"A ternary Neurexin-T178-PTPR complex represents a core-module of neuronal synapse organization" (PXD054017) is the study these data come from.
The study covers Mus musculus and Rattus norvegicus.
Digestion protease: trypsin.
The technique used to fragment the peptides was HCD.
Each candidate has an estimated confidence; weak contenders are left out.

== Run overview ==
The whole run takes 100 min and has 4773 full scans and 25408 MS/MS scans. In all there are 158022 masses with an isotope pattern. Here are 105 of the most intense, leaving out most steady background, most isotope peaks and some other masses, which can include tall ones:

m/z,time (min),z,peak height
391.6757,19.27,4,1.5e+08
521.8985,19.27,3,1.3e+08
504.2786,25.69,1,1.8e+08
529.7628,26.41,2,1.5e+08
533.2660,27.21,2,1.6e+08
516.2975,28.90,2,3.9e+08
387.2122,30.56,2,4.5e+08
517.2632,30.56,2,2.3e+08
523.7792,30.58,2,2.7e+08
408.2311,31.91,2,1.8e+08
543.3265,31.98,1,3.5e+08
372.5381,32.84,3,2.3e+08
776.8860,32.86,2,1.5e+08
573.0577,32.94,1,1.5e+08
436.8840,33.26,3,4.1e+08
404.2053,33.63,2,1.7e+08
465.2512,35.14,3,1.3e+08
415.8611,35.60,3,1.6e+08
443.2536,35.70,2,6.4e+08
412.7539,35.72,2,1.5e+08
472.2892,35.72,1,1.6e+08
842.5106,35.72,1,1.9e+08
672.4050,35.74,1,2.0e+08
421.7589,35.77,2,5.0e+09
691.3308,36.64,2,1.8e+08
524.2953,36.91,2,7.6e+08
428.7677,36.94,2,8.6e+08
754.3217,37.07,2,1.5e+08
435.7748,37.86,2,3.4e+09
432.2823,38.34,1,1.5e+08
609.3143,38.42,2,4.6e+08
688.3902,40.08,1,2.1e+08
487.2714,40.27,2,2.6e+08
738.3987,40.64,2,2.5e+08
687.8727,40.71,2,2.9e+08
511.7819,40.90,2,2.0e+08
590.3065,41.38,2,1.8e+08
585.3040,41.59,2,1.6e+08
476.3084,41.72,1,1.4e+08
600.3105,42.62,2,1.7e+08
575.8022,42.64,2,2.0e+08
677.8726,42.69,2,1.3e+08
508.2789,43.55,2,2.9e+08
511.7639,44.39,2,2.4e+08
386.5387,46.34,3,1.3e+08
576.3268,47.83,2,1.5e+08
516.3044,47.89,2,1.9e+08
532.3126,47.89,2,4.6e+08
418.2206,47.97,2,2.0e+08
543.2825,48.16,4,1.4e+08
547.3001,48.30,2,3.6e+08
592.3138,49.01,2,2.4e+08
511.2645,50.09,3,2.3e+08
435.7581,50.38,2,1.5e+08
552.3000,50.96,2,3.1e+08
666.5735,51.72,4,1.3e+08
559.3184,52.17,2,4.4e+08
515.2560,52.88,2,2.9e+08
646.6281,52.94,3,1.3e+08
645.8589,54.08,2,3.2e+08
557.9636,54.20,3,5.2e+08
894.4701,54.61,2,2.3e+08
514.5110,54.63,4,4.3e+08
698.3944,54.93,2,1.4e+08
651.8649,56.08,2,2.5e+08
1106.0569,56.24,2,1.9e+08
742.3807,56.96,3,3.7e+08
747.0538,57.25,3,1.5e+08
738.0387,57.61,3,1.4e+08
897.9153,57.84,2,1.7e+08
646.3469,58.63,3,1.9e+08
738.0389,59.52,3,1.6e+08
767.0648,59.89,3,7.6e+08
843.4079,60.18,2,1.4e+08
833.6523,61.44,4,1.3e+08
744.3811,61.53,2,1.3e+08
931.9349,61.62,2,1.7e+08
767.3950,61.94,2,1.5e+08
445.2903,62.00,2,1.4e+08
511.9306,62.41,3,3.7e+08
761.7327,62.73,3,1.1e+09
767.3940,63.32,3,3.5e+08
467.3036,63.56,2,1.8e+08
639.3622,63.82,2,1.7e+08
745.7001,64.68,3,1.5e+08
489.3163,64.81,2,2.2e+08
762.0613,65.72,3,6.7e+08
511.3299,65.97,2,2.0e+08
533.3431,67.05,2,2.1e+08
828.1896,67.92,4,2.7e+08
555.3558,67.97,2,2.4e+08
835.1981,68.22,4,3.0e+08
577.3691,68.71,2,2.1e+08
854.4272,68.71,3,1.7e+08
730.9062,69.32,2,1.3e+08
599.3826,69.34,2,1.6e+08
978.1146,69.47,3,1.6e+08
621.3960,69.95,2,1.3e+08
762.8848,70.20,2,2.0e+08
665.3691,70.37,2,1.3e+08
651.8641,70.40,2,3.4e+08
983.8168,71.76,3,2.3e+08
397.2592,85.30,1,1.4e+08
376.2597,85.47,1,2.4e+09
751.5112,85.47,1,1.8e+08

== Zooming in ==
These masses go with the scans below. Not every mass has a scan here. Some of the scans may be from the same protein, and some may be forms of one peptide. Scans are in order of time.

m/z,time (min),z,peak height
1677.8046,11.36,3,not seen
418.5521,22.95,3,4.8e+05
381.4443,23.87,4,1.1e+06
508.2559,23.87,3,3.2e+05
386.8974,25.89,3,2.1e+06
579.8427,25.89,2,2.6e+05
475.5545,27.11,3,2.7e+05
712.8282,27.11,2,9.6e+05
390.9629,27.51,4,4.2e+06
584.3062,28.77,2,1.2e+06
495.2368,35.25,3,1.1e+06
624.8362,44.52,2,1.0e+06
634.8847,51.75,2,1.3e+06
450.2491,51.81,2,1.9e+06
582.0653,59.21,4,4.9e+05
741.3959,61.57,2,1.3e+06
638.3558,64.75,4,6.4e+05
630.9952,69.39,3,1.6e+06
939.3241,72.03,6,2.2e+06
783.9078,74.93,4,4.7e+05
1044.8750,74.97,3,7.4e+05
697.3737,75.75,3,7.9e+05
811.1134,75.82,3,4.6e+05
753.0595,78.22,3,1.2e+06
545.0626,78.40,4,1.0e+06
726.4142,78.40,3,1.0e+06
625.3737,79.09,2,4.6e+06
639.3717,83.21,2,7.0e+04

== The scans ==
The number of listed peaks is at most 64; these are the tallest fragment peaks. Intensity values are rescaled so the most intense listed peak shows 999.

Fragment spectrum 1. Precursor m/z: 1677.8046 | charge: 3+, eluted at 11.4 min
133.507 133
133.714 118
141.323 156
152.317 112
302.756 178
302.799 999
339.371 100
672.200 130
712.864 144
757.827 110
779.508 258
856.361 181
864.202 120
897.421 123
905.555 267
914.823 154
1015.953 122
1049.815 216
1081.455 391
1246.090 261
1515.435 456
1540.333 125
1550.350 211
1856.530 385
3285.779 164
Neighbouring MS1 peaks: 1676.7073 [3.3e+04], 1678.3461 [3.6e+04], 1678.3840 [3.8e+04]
Fragment annotation: no assignments
Rank 1: no reliable match

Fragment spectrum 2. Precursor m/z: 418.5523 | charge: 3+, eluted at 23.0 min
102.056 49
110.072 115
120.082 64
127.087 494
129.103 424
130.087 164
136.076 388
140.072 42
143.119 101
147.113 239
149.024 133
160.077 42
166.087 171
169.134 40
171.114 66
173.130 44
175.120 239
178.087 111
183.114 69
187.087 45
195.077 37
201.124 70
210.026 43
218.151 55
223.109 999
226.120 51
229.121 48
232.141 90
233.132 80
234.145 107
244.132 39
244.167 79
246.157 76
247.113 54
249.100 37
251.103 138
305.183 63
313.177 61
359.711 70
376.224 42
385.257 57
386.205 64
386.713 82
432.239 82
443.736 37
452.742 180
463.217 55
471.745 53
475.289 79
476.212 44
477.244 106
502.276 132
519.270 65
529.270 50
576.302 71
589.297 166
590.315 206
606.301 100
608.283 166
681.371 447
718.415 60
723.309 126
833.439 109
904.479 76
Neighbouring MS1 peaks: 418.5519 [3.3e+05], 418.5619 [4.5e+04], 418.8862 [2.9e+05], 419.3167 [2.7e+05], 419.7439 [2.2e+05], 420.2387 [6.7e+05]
Fragment annotation: y_1-H2O 129.103, y_1-NH3 130.087, Y immonium 136.076, y_1 147.113, y_2-NH3 201.124, y_2 218.151, a_2 223.109, b_2 251.103, y_3 305.183, y_7++ 359.711, y_4 376.224, y_9-H2O++ 443.736, y_9++ 452.742, y_5 475.289, y_10++ 502.276, y_6 590.315, y_7 718.415, y_8 833.439, y_9 904.479
Rank 1: SYVADKDVASAK
Probability: 0.99
From: Leucine-rich PPR motif-containing protein, mitochondrial (Lrpprc, Q5SGE0, Rattus norvegicus)

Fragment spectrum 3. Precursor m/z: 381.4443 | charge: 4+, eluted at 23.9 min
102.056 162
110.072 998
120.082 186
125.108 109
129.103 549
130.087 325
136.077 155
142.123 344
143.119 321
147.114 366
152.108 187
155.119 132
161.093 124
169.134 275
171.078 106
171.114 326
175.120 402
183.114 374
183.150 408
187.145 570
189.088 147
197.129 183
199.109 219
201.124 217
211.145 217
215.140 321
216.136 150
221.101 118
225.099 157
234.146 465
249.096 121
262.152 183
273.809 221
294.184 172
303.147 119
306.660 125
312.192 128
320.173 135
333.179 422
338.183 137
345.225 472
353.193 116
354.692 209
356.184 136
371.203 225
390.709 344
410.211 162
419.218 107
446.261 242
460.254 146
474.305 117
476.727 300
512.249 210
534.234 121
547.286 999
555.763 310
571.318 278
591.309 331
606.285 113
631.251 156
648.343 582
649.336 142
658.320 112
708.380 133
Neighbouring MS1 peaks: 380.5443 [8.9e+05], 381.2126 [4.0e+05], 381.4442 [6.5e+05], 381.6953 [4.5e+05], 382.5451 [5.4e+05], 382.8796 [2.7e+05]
Fragment annotation: E immonium 102.056, H immonium 110.072, y_1-H2O 129.103, y_1-NH3 130.087, y_1 147.114, a_2 171.114, b_2 199.109, y_2-H2O 216.136, y_2 234.146, b_3-H2O 294.184, b_3 312.192, int. HSI-H2O 320.173, int. HSI 338.183, y_3-H2O 353.193, y_6++ 354.692, y_13++++ 356.184, y_3 371.203, y_7-H2O++ 410.211, y_7++ 419.218, b_9++ 476.727, y_9++ 512.249, y_10++ 555.763, b_6 571.318, y_11++ 606.285, y_6 708.380
Rank 1: TPLTSADEHSIHSK
Probability: 0.99
From: Centrosomal protein 170 (Cep170, A0A0G2K315, Rattus norvegicus)

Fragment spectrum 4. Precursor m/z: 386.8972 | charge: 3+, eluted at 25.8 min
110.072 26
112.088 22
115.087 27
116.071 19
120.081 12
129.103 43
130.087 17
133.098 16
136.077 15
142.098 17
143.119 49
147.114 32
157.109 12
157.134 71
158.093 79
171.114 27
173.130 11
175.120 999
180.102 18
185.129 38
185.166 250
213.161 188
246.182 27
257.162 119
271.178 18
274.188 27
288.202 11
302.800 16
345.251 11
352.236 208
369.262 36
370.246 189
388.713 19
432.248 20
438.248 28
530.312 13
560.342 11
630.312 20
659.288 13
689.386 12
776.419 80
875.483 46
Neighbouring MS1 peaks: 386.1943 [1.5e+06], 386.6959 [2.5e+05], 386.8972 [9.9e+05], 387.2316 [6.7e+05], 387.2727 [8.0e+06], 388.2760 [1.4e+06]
Fragment annotation: y_1-H2O 129.103, y_1-NH3 130.087, a_2 143.119, y_1 147.114, b_2 171.114, y_2 246.182, y_7++ 388.713, y_4 432.248, y_8++ 438.248, y_10++ 530.312, y_5 560.342, y_6 689.386, y_7 776.419, y_8 875.483
Rank 1: VAIVSEKGEVK
Probability: 0.90
From: Kinesin-like protein KIF1A (Kif1a, F1M4A4, Rattus norvegicus)

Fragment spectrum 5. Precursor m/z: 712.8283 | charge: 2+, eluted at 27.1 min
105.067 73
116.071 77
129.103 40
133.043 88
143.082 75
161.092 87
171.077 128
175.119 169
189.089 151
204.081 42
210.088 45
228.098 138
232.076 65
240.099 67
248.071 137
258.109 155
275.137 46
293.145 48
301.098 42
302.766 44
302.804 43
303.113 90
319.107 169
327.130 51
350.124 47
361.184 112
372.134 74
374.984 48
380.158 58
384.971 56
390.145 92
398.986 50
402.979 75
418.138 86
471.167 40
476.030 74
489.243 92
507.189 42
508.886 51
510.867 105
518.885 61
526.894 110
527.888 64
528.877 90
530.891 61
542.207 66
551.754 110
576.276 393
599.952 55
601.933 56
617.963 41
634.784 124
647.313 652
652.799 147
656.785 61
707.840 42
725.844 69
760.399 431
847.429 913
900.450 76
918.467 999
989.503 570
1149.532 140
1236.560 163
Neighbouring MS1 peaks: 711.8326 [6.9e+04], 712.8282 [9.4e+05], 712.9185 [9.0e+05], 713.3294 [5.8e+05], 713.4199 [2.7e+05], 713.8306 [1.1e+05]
Fragment annotation: C(cam) immonium 133.043, int. AA 143.082, a_2 161.092, b_2-H2O 171.077, y_1 175.119, b_2 189.089, int. C(cam)A-CO 204.081, int. C(cam)A 232.076, int. SC(cam) 248.071, b_3-H2O 258.109, int. SC(cam)A-H2O 301.098, int. C(cam)AA 303.113, int. SC(cam)A 319.107, y_3 361.184, int. SC(cam)AA 390.145, b_4-H2O 418.138, y_4 489.243, b_5 507.189, y_5 576.276, y_6 647.313, y_7 760.399, y_8 847.429, y_9-H2O 900.450, y_9 918.467, y_10 989.503, y_11 1149.532, y_12 1236.560
Rank 1: STSC(cam)AASLASQGER
Probability: 0.99
From: Centrosomal protein 170 (Cep170, A0A0G2K315, Rattus norvegicus)

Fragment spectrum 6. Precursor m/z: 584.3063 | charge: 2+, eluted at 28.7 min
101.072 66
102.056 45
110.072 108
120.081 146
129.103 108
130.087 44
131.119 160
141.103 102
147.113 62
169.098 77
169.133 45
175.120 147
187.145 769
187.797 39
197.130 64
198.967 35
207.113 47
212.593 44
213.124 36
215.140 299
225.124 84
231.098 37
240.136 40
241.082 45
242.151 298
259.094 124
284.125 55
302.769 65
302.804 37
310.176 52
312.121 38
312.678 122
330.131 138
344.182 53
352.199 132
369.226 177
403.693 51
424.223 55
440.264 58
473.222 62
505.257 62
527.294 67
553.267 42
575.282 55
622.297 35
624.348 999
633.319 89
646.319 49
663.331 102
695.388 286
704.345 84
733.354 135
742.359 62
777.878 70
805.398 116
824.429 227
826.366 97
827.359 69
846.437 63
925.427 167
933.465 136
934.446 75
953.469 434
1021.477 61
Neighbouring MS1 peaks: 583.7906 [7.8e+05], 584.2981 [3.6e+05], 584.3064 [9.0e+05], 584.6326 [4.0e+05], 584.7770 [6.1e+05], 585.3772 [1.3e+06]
Fragment annotation: E immonium 102.056, int. AP-CO 141.103, int. AP 169.098, y_1 175.120, a_2 187.145, b_2-H2O 197.130, b_2 215.140, int. EE-CO 231.098, int. EE-H2O 241.082, int. EE 259.094, int. EEA-H2O 312.121, y_6++ 312.678, int. EEA 330.131, b_3 344.182, y_3-NH3 352.199, y_3 369.226, y_4 440.264, b_4 473.222, y_5 527.294, y_6 624.348, y_7 695.388, y_8 824.429, y_9 953.469
Rank 1: TLEEAPSAPPR
Probability: 0.99
From: Roundabout homolog 1 (Robo1, O89026, Mus musculus)
Likely interfering peptide: LQVASDENYK/2 at m/z 583.79, with y_1 147.113, b_2 242.151, y_2 310.176, y_3 424.223, y_4 553.267, y_7 826.366, y_8 925.427

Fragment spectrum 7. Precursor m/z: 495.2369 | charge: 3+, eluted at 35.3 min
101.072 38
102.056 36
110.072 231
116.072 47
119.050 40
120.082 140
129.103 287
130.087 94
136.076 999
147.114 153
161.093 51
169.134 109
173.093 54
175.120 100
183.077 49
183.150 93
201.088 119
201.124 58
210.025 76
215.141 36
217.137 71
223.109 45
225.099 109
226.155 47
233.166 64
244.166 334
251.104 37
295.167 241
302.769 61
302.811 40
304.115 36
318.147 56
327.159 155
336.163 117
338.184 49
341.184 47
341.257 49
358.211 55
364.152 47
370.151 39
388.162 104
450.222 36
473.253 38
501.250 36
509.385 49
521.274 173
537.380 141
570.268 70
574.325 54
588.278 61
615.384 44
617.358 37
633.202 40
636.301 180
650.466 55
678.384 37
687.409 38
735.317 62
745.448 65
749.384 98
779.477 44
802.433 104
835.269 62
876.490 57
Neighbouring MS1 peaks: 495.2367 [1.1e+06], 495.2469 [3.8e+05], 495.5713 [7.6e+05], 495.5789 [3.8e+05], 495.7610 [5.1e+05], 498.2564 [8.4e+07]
Fragment annotation: H immonium 110.072, y_1-H2O 129.103, y_1-NH3 130.087, Y immonium 136.076, y_1 147.114, int. IS 201.124, a_2 223.109, int. SH 225.099, y_2-H2O 226.155, y_2 244.166, b_2 251.104, int. SHI 338.184, y_3-NH3 341.184, y_3 358.211, b_3-H2O 370.151, b_3 388.162, a_4 473.253, b_4 501.250, y_4 521.274, b_5-H2O 570.268, b_5 588.278, y_5 636.301, b_6 735.317, y_6 749.384
Rank 1: YSHISM(ox)LDYNPK
Probability: 0.99
From: Noelin (Olfm1, O88998, Mus musculus)

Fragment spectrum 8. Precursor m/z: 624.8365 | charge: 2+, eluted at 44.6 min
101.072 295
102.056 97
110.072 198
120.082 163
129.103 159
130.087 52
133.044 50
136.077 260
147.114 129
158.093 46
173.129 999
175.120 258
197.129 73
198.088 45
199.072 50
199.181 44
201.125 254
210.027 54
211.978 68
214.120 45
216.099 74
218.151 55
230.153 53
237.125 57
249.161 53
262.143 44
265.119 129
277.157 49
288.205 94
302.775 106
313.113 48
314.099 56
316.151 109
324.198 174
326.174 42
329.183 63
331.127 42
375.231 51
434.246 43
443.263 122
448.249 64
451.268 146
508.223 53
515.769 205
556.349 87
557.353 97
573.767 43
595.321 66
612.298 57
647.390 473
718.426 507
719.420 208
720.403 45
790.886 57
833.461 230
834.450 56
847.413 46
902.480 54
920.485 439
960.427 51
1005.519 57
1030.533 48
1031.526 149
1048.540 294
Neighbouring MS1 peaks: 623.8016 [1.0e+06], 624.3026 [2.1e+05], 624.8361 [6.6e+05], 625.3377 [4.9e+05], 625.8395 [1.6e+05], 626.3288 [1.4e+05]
Fragment annotation: Q immonium 101.072, Y immonium 136.077, y_1-NH3 158.093, a_2 173.129, y_1 175.120, int. PV 197.129, int. QS-H2O 198.088, b_2 201.125, int. QS 216.099, int. YL-CO 249.161, int. YL 277.157, y_2 288.205, int. QSD-H2O 313.113, y_5++ 324.198, b_3 329.183, int. QSD 331.127, y_3-NH3 434.246, y_3 451.268, y_9-H2O++ 515.769, y_5 647.390, y_6 718.426, y_7 833.461, y_8-H2O 902.480, y_8 920.485, y_9-H2O 1030.533, y_9-NH3 1031.526, y_9 1048.540
Rank 1: SIQSDAPVYLR
Probability: 0.99
From: Centrosomal protein 170 (Cep170, A0A0G2K315, Rattus norvegicus)

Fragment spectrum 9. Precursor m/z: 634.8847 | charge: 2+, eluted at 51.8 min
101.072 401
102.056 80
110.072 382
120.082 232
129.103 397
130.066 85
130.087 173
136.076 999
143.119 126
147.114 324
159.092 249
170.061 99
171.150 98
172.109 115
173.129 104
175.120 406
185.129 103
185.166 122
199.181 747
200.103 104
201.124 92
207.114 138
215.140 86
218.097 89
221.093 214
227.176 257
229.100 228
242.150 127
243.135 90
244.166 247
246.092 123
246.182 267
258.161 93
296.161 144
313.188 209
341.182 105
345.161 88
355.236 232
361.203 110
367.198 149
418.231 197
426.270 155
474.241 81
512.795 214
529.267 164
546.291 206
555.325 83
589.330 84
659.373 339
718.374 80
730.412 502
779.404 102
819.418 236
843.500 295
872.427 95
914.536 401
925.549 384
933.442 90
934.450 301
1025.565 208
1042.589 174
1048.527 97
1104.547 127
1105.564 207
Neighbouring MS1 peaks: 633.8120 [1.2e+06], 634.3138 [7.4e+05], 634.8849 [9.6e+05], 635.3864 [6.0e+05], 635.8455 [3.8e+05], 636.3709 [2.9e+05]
Fragment annotation: Q immonium 101.072, y_1-H2O 129.103, y_1-NH3 130.087, y_1 147.114, a_2 199.181, b_2 227.176, y_2 246.182, int. IQA 313.188, b_3 355.236, y_4 418.231, b_4 426.270, y_10-H2O++ 512.795, y_5-NH3 529.267, y_5 546.291, y_6 659.373, y_7 730.412, y_8 843.500, y_9 914.536, y_10-NH3 1025.565, y_10 1042.589
Rank 1: LIQALALQGDVK
Probability: 0.99
From: Leucine-rich PPR motif-containing protein, mitochondrial (Lrpprc, Q5SGE0, Rattus norvegicus)

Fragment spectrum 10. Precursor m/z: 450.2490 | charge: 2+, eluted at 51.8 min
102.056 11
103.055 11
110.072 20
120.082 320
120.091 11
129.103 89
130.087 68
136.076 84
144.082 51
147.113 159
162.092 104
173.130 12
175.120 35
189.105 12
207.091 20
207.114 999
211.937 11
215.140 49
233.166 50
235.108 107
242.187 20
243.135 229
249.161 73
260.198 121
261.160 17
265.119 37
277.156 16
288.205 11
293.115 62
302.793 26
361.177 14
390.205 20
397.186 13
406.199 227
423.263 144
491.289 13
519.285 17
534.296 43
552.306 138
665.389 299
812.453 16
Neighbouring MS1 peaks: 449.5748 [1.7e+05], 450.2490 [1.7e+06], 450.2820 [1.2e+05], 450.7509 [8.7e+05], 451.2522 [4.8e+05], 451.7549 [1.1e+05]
Fragment annotation: E immonium 102.056, F immonium 120.082, y_1-H2O 129.103, y_1-NH3 130.087, Y immonium 136.076, y_1 147.113, a_2 207.114, int. IE-CO 215.140, int. FI-CO 233.166, b_2 235.108, y_2-H2O 242.187, int. IE 243.135, int. YI-CO 249.161, y_2 260.198, int. FI 261.160, int. EY-CO 265.119, int. YI 277.156, int. EY 293.115, int. FIE 390.205, int. IEY 406.199, y_3 423.263, int. IEYI 519.285, y_4-H2O 534.296, y_4 552.306, y_5 665.389, y_6 812.453
Rank 1: SFIEYIK
Probability: 0.98
From: Kinesin-like protein KIF1A (Kif1a, F1M4A4, Rattus norvegicus)

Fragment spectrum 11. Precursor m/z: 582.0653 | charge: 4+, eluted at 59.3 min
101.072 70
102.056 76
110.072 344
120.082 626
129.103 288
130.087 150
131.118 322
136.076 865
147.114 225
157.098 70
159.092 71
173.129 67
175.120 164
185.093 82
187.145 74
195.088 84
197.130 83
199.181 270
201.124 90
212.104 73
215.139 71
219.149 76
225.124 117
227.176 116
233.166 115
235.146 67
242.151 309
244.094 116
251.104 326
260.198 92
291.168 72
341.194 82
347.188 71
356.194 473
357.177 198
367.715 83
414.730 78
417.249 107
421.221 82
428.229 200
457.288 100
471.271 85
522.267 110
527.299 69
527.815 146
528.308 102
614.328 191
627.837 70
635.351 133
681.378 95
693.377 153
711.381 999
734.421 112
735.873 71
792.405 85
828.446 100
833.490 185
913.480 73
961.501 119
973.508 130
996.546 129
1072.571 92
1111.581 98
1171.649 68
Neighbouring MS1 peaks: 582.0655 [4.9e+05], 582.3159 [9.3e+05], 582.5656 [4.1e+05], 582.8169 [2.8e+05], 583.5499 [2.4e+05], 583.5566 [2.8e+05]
Fragment annotation: Q immonium 101.072, H immonium 110.072, y_1-H2O 129.103, y_1-NH3 130.087, Y immonium 136.076, y_1 147.114, int. PS-CO 157.098, int. SL-CO 173.129, int. PS 185.093, int. HG 195.088, int. VP 197.130, int. SL 201.124, b_2-NH3 225.124, b_2 242.151, int. QD 244.094, y_3 291.168, y_7-H2O++ 347.188, y_7++ 356.194, b_3 357.177, int. PSVH 421.221, y_4 428.229, int. PSLSH 522.267, y_5 527.299, y_6 614.328, int. PSLSHI 635.351, y_7-H2O 693.377, y_7 711.381, y_9 973.508, y_10 1072.571, y_11 1171.649
Rank 1: LQDYPSLSHIVVYVPSVHGSK
Probability: 0.99
From: GPI inositol-deacylase (Pgap1, Q765A7, Rattus norvegicus)

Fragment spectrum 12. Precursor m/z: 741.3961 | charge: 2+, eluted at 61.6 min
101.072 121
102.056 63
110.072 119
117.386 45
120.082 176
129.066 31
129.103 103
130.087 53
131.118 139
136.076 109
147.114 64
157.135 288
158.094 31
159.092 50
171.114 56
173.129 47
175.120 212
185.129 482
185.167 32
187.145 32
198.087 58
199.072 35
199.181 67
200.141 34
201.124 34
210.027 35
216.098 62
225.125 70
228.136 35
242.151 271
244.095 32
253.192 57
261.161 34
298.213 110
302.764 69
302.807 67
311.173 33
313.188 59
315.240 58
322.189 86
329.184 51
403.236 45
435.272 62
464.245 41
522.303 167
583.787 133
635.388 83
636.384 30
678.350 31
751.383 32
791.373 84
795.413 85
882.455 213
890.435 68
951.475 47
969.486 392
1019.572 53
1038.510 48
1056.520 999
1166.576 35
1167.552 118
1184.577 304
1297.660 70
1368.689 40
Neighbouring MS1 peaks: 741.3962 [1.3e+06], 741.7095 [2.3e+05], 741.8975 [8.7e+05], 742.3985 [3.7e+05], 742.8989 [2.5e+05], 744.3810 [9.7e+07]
Fragment annotation: Q immonium 101.072, F immonium 120.082, a_2 157.135, y_1-NH3 158.094, int. LS-CO 173.129, y_1 175.120, b_2 185.129, int. QS-H2O 198.087, int. LS 201.124, int. QS 216.098, int. LQ 242.151, int. LF 261.161, b_3 298.213, int. LQS-H2O 311.173, int. ALQ 313.188, y_2 322.189, int. LQS 329.184, y_3 435.272, y_4 522.303, y_10-H2O++ 583.787, y_5 635.388, y_6 795.413, y_7 882.455, y_8-H2O 951.475, y_8 969.486, y_9-H2O 1038.510, y_9 1056.520, y_10-H2O 1166.576, y_10-NH3 1167.552, y_10 1184.577, y_11 1297.660, y_12 1368.689
Rank 1: LALQSSSC(cam)LSLFR
Probability: 0.99
From: Nck-associated protein 1 (Nckap1, P28660, Mus musculus)

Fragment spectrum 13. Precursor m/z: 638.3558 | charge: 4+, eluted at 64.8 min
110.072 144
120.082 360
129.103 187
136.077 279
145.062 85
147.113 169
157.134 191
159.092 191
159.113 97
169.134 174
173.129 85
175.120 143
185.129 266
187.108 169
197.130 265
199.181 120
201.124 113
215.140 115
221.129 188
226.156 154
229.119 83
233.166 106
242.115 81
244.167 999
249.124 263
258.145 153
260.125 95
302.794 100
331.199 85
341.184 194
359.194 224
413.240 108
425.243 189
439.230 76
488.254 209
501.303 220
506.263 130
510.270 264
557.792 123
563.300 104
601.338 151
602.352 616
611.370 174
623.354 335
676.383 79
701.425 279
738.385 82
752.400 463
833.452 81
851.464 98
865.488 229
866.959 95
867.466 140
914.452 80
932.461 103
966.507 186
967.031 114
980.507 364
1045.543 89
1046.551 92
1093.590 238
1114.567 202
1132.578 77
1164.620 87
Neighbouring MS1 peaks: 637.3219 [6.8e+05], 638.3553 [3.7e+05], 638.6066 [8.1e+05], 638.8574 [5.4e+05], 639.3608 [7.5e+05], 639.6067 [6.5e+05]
Fragment annotation: H immonium 110.072, F immonium 120.082, y_1-H2O 129.103, b_2 145.062, y_1 147.113, y_2-H2O 226.156, int. TSA-H2O 242.115, y_2 244.167, b_3 258.145, int. TSA 260.125, a_4 331.199, b_4-H2O 341.184, b_4 359.194, int. TLSH 439.230, b_5-H2O 488.254, y_5 501.303, b_5 506.263, b_6-H2O 601.338, y_6 602.352, y_7 701.425, b_17-H2O++ 866.959, b_17-H2O++ iso1 867.466
Rank 1: SGLTFLPTLSHHTSALSVVTSAVPK
Probability: 0.90
From: GPI inositol-deacylase (Pgap1, Q765A7, Rattus norvegicus)

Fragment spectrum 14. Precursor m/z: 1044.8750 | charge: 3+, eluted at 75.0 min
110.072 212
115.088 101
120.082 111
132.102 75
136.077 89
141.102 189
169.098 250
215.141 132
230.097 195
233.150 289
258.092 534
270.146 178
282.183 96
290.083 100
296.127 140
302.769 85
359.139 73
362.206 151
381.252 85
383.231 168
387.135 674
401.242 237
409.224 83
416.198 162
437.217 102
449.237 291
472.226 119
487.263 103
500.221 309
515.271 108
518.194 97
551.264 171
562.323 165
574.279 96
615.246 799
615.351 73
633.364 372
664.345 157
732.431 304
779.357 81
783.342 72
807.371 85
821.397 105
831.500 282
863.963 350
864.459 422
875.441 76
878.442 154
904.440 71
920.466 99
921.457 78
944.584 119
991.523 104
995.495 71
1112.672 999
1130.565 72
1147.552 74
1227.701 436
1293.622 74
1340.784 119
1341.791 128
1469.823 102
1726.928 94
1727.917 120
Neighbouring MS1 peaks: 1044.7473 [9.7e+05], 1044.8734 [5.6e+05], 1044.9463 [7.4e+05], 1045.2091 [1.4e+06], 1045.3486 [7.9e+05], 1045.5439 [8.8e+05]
Fragment annotation: Y immonium 136.077, int. PAL 282.183, y_3 362.206, int. PALV 381.252, int. PC(cam)E 387.135, b_4 416.198, y_4 449.237, int. LPC(cam)E 500.221, b_5 515.271, int. C(cam)EID 518.194, y_5 562.323, int. PC(cam)EID 615.246, y_6-H2O 615.351, y_6 633.364, y_7 732.431, b_7 807.371, y_8 831.500, y_16++ 863.963, y_16++ iso1 864.459, b_8 920.466, y_9 944.584, y_11 1112.672, b_11-H2O 1147.552, y_12 1227.701, b_13 1293.622, y_13 1340.784, y_13 iso1 1341.791, y_14 1469.823, y_16 1726.928
Rank 1: VAMNVYELSSAAGLPC(cam)EIDPALVVALSSQK
Probability: 0.99
From: Nck-associated protein 1 (Nckap1, P28660, Mus musculus)

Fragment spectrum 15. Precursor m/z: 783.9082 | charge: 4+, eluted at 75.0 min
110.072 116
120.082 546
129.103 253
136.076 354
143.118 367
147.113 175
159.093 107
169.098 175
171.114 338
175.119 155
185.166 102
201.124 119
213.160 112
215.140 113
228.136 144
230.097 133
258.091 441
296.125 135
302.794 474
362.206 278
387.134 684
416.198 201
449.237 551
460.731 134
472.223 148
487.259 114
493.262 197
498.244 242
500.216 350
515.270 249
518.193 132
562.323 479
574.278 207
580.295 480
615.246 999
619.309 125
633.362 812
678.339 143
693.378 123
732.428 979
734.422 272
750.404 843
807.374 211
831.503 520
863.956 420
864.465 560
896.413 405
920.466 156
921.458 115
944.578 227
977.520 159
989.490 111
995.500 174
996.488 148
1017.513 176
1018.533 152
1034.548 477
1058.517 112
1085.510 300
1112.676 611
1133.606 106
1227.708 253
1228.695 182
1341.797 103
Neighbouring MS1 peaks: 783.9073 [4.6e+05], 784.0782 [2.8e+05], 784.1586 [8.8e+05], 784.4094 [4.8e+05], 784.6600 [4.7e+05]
The same neutral mass as scan 14, at another charge and at about the same time. The peaks in common include that scan's y_5, y_6, y_7, y_8, y_9, y_11, y_12 and y_16++.
Fragment annotation: y_1-H2O 129.103, Y immonium 136.076, a_2 143.118, y_1 147.113, int. PA 169.098, b_2 171.114, int. LV-CO 185.166, int. LS 201.124, int. LV 213.160, int. PC(cam)-CO 230.097, int. PC(cam) 258.091, y_3 362.206, int. PC(cam)E 387.134, b_4 416.198, y_4 449.237, b_5-NH3 498.244, b_5 515.270, int. C(cam)EID 518.193, y_5 562.323, int. PC(cam)EID 615.246, y_6 633.362, b_6 678.339, y_7 732.428, b_7 807.374, y_8 831.503, y_16++ 863.956, y_16++ iso1 864.465, b_8 920.466, y_9 944.578, b_9-H2O 989.490, y_11 1112.676, y_12 1227.708
Rank 1: VAMNVYELSSAAGLPC(cam)EIDPALVVALSSQK
Probability: 0.99
From: Nck-associated protein 1 (Nckap1, P28660, Mus musculus)
Likely interfering peptide: GLGSDLDSSLASLVGNLGISGTTSK/3 at m/z 783.75, with b_3 228.136, y_5 493.262, y_6 580.295, y_7 693.378, y_8 750.404, y_11 1034.548

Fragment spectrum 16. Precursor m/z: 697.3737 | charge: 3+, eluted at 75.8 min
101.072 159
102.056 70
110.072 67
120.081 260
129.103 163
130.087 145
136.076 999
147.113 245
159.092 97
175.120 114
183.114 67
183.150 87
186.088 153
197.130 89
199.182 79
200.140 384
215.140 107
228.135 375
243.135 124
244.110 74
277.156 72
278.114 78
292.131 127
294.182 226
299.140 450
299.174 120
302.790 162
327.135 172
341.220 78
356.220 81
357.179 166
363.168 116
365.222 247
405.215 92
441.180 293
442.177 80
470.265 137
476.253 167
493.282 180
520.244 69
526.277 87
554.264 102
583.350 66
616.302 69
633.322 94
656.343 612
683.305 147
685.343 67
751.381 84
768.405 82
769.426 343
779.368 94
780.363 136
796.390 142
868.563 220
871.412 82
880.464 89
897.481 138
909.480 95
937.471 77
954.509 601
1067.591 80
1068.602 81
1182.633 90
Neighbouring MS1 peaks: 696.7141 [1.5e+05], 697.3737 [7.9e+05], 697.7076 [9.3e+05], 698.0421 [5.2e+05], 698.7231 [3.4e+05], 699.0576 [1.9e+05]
Fragment annotation: Q immonium 101.072, E immonium 102.056, F immonium 120.081, y_1-H2O 129.103, y_1-NH3 130.087, Y immonium 136.076, y_1 147.113, y_3++ 183.114, int. GQ 186.088, int. NI-CO 200.140, int. IE-CO 215.140, int. NI 228.135, int. IE 243.135, y_2-NH3 277.156, int. YN 278.114, int. YQ 292.131, y_2 294.182, a_2 299.140, int. LGQ 299.174, b_2 327.135, int. LLN 341.220, int. IEL 356.220, int. NIE 357.179, int. YQA 363.168, y_3 365.222, int. QIY 405.215, b_3 441.180, int. NIEL 470.265, y_4-NH3 476.253, y_4 493.282, int. YNIE 520.244, b_4 554.264, y_5 656.343, b_5 683.305, y_6 769.426, b_6-NH3 779.368, b_6 796.390, y_7-NH3 880.464, y_7 897.481, b_7 909.480, y_8 954.509, y_9 1067.591, y_9 iso1 1068.602
Rank 1: YYNIELLNLGQIYQAFK
Probability: 0.99
From: GPI inositol-deacylase (Pgap1, Q765A7, Rattus norvegicus)

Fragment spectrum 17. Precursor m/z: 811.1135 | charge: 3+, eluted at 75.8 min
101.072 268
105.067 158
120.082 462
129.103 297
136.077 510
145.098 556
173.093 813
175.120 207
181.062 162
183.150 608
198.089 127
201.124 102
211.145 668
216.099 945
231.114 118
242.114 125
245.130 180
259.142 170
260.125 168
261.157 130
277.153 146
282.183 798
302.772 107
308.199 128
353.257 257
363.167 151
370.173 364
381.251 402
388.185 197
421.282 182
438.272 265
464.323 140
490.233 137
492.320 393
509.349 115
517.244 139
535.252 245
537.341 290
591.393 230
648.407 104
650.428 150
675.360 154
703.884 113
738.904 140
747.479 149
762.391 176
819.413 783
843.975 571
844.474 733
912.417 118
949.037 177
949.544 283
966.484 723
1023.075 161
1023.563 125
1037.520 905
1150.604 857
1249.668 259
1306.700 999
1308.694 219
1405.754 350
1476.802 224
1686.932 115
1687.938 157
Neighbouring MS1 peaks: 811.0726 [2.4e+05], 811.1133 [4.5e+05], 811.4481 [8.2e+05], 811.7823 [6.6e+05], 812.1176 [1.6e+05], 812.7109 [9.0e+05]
Fragment annotation: Q immonium 101.072, F immonium 120.082, Y immonium 136.077, a_2 145.098, b_2 173.093, y_1 175.120, int. PL-CO 183.150, int. SQ-H2O 198.089, int. PL 211.145, int. SQ 216.099, b_3-H2O 242.114, int. FP 245.130, b_3 260.125, int. LY 277.153, int. PLA 282.183, int. PLP 308.199, int. SQF 363.167, b_4-H2O 370.173, int. PLAV 381.251, b_4 388.185, int. PLPL 421.282, int. PLAVG 438.272, int. PLPLA 492.320, b_5-H2O 517.244, b_5 535.252, int. PLAVGV 537.341, int. PLPLAV 591.393, y_5 675.360, y_14++ 738.904, y_6 762.391, y_7 819.413, y_16++ 843.975, y_16++ iso1 844.474, y_18++ 949.037, y_18++ iso1 949.544, y_8 966.484, y_9 1037.520, y_10 1150.604, y_11 1249.668, y_12 1306.700, y_13 1405.754, y_14 1476.802, y_16 1686.932, y_16 iso1 1687.938
Rank 1: TASQFPLPLAVGVIAFGSSHLYR
Probability: 0.99
From: GPI inositol-deacylase (Pgap1, Q765A7, Rattus norvegicus)

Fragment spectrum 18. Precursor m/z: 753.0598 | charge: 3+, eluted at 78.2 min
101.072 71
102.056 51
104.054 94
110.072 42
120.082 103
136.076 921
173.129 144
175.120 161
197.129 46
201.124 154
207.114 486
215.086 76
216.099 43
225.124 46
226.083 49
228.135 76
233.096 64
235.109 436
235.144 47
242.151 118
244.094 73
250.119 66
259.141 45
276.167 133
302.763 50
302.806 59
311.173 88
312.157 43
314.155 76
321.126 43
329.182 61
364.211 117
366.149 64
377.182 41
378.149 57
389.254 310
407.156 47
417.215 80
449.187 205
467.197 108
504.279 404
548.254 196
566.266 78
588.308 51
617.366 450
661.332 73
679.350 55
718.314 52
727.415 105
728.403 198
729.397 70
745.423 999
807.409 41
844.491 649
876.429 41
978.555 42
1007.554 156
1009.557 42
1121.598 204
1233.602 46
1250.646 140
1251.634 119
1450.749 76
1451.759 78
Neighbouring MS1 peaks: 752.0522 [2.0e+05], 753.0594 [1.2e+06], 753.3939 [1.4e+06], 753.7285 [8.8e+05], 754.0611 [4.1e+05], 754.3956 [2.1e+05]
Fragment annotation: Q immonium 101.072, E immonium 102.056, M immonium 104.054, Y immonium 136.076, int. TV-CO 173.129, y_1 175.120, int. TV 201.124, a_2 207.114, int. MT-H2O 215.086, int. QS 216.099, int. EN-H2O 226.083, int. VQ 228.135, int. MT 233.096, b_2 235.109, int. LQ 242.151, int. EN 244.094, y_2-NH3 259.141, y_2 276.167, int. LQS-H2O 311.173, int. LQS 329.182, y_6-H2O++ 364.211, b_3 366.149, int. NYV 377.182, y_3 389.254, int. ENY 407.156, b_4-H2O 449.187, b_4 467.197, y_4 504.279, b_5-H2O 548.254, b_5 566.266, y_5 617.366, b_6 679.350, y_6-H2O 727.415, y_6-NH3 728.403, y_6 745.423, b_7 807.409, y_7 844.491, b_8-H2O 876.429, y_8 1007.554, y_9 1121.598, y_10 1250.646, y_12 1450.749, y_12 iso1 1451.759
Rank 1: AYMTVLQSIENYVQIDITR
Probability: 0.99
From: Nck-associated protein 1 (Nckap1, P28660, Mus musculus)

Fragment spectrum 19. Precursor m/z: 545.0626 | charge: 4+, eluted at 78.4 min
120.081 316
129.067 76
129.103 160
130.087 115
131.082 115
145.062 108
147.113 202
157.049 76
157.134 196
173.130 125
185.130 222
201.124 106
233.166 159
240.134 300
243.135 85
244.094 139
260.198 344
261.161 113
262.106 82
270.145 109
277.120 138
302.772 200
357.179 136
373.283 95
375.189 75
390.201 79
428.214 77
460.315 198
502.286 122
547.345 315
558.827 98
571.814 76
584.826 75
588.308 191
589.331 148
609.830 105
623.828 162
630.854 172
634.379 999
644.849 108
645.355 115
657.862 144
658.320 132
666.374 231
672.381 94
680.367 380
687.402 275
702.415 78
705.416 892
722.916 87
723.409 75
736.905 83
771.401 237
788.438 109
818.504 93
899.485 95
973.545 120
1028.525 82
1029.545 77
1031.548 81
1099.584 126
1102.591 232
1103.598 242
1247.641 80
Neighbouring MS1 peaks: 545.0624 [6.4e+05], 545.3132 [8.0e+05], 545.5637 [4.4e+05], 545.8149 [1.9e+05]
Fragment annotation: F immonium 120.081, y_1-H2O 129.103, y_1-NH3 130.087, b_2 145.062, y_1 147.113, int. LA-CO 157.134, int. SI-CO 173.130, int. LA 185.130, int. SI 201.124, int. FL-CO 233.166, b_3-H2O 240.134, int. IE 243.135, int. SSS-H2O 244.094, y_2 260.198, int. FL 261.161, int. SSS 262.106, int. EF 277.120, y_3 373.283, int. SSSL 375.189, int. EFL 390.201, y_4 460.315, y_5 547.345, b_10++ 588.308, y_12-H2O++ 630.854, y_6 634.379, b_11++ 644.849, b_11++ iso1 645.355, b_6 658.320, b_12++ 680.367, y_7-H2O 687.402, y_7 705.416, b_13++ 736.905, b_7 771.401, y_8 818.504, b_8 899.485, b_9 1028.525
Rank 1: GSIEDRLKEFLALASSSLLK
Probability: 0.99
From: Nck-associated protein 1 (Nckap1, P28660, Mus musculus)

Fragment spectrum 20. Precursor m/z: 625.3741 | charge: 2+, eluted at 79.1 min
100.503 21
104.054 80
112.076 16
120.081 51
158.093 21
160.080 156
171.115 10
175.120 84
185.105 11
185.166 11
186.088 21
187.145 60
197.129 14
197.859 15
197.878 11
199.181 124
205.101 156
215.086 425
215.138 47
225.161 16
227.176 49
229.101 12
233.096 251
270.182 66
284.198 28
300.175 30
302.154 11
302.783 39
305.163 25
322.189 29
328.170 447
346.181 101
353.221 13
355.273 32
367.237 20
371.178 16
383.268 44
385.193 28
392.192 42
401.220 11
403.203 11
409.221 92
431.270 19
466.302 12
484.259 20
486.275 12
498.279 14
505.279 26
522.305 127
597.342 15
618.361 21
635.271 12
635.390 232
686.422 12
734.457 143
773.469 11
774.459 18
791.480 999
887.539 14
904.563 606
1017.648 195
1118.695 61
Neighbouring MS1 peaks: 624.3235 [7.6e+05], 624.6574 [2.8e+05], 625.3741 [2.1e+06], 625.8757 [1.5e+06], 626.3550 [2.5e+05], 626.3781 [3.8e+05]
Fragment annotation: M immonium 104.054, F immonium 120.081, y_1-NH3 158.093, int. IG 171.115, y_1 175.120, int. TI-CO 187.145, int. TI-H2O 197.129, int. II-CO 199.181, a_2 205.101, b_2-H2O 215.086, int. TI 215.138, int. II 227.176, b_2 233.096, int. IGV 270.182, int. IIG 284.198, y_2-NH3 305.163, y_2 322.189, b_3-H2O 328.170, b_3 346.181, int. IIGV 383.268, y_3-NH3 392.192, y_3 409.221, b_5-H2O 498.279, y_4-NH3 505.279, y_4 522.305, b_6-H2O 597.342, y_5-NH3 618.361, y_5 635.390, y_6 734.457, y_7-H2O 773.469, y_7-NH3 774.459, y_7 791.480, y_8-NH3 887.539, y_8 904.563, y_9 1017.648, y_10 1118.695
Rank 1: MTIIGVILSFR
Probability: 0.99
From: Nck-associated protein 1 (Nckap1, P28660, Mus musculus) (or a close relative)

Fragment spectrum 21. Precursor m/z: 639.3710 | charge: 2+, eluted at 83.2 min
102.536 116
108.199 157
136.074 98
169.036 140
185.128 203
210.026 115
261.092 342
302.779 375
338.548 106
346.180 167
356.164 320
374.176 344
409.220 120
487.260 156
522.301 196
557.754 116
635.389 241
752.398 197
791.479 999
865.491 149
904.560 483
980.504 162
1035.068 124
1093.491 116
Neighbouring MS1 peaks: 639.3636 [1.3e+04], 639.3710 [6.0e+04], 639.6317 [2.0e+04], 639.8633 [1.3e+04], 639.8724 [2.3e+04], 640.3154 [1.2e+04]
Compared with scan 20, this peptide measures about 27.99 Da heavier. The peaks in common include that scan's y_3, y_4, y_5, y_7 and y_8. Shifted by that mass: that scan's b_2 to 261.092, b_3 to 374.176.
Fragment annotation: b_2 261.092, a_3 346.180, b_3-H2O 356.164, b_3 374.176, y_3 409.220, b_4 487.260, y_4 522.301, y_5 635.389, y_7 791.479, y_8 904.560
Rank 1: (fo)-MTIIGVILSFR
Probability: 0.85
Runners-up: anything else (0.15)
From: Nck-associated protein 1 (Nckap1, P28660, Mus musculus) (or a close relative)

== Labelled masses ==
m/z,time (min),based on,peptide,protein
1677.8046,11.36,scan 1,unlabelled,-
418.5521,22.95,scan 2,SYVADKDVASAK,Lrpprc
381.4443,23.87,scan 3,TPLTSADEHSIHSK,Cep170
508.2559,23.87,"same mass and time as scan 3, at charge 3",TPLTSADEHSIHSK,Cep170
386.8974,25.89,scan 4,VAIVSEKGEVK,Kif1a
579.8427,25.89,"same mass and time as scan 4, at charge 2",VAIVSEKGEVK,Kif1a
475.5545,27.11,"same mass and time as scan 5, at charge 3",STSC(cam)AASLASQGER,Cep170
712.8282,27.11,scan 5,STSC(cam)AASLASQGER,Cep170
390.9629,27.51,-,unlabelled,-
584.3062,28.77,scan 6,TLEEAPSAPPR,Robo1
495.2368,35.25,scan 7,YSHISM(ox)LDYNPK,Olfm1
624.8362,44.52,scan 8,SIQSDAPVYLR,Cep170
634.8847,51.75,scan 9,LIQALALQGDVK,Lrpprc
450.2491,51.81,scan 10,SFIEYIK,Kif1a
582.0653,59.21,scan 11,LQDYPSLSHIVVYVPSVHGSK,Pgap1
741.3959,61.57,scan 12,LALQSSSC(cam)LSLFR,Nckap1
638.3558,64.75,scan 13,SGLTFLPTLSHHTSALSVVTSAVPK,Pgap1
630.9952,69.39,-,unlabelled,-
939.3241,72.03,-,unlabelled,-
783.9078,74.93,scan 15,VAMNVYELSSAAGLPC(cam)EIDPALVVALSSQK,Nckap1
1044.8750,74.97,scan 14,VAMNVYELSSAAGLPC(cam)EIDPALVVALSSQK,Nckap1
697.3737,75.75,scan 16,YYNIELLNLGQIYQAFK,Pgap1
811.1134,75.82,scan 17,TASQFPLPLAVGVIAFGSSHLYR,Pgap1
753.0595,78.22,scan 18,AYMTVLQSIENYVQIDITR,Nckap1
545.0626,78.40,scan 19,GSIEDRLKEFLALASSSLLK,Nckap1
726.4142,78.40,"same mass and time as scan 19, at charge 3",GSIEDRLKEFLALASSSLLK,Nckap1
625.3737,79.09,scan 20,MTIIGVILSFR,Nckap1 (or a close relative)
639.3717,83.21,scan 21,(fo)-MTIIGVILSFR,Nckap1 (or a close relative)

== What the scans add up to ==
- Scans 2 and 9: 2 peptides of Leucine-rich PPR motif-containing protein, mitochondrial (Lrpprc, Q5SGE0, Rattus norvegicus). These scans cover residues 1144-1155 and 1325-1336 of its 1392 residues.
- Scans 3, 5 and 8: 3 peptides of Centrosomal protein 170 (Cep170, A0A0G2K315, Rattus norvegicus). These scans cover residues 355-365, 684-697 and 1106-1119 of its 1650 residues.
- Scans 4 and 10: 2 peptides of Kinesin-like protein KIF1A (Kif1a, F1M4A4, Rattus norvegicus). These scans cover residues 879-889 and 1070-1076 of its 1707 residues.
- Scans 11, 13, 16 and 17: 4 peptides of GPI inositol-deacylase (Pgap1, Q765A7, Rattus norvegicus). These scans cover residues 251-275, 430-450, 490-506 and 882-904 of its 922 residues.
- Scans 12, 14, 15, 18, 19, 20 and 21: 5 peptides of Nck-associated protein 1 (Nckap1, P28660, Mus musculus). These scans cover residues 285-297, 745-763, 907-917, 954-983 and 1049-1068 of its 1128 residues. 1 of the peptides could also come from a close relative.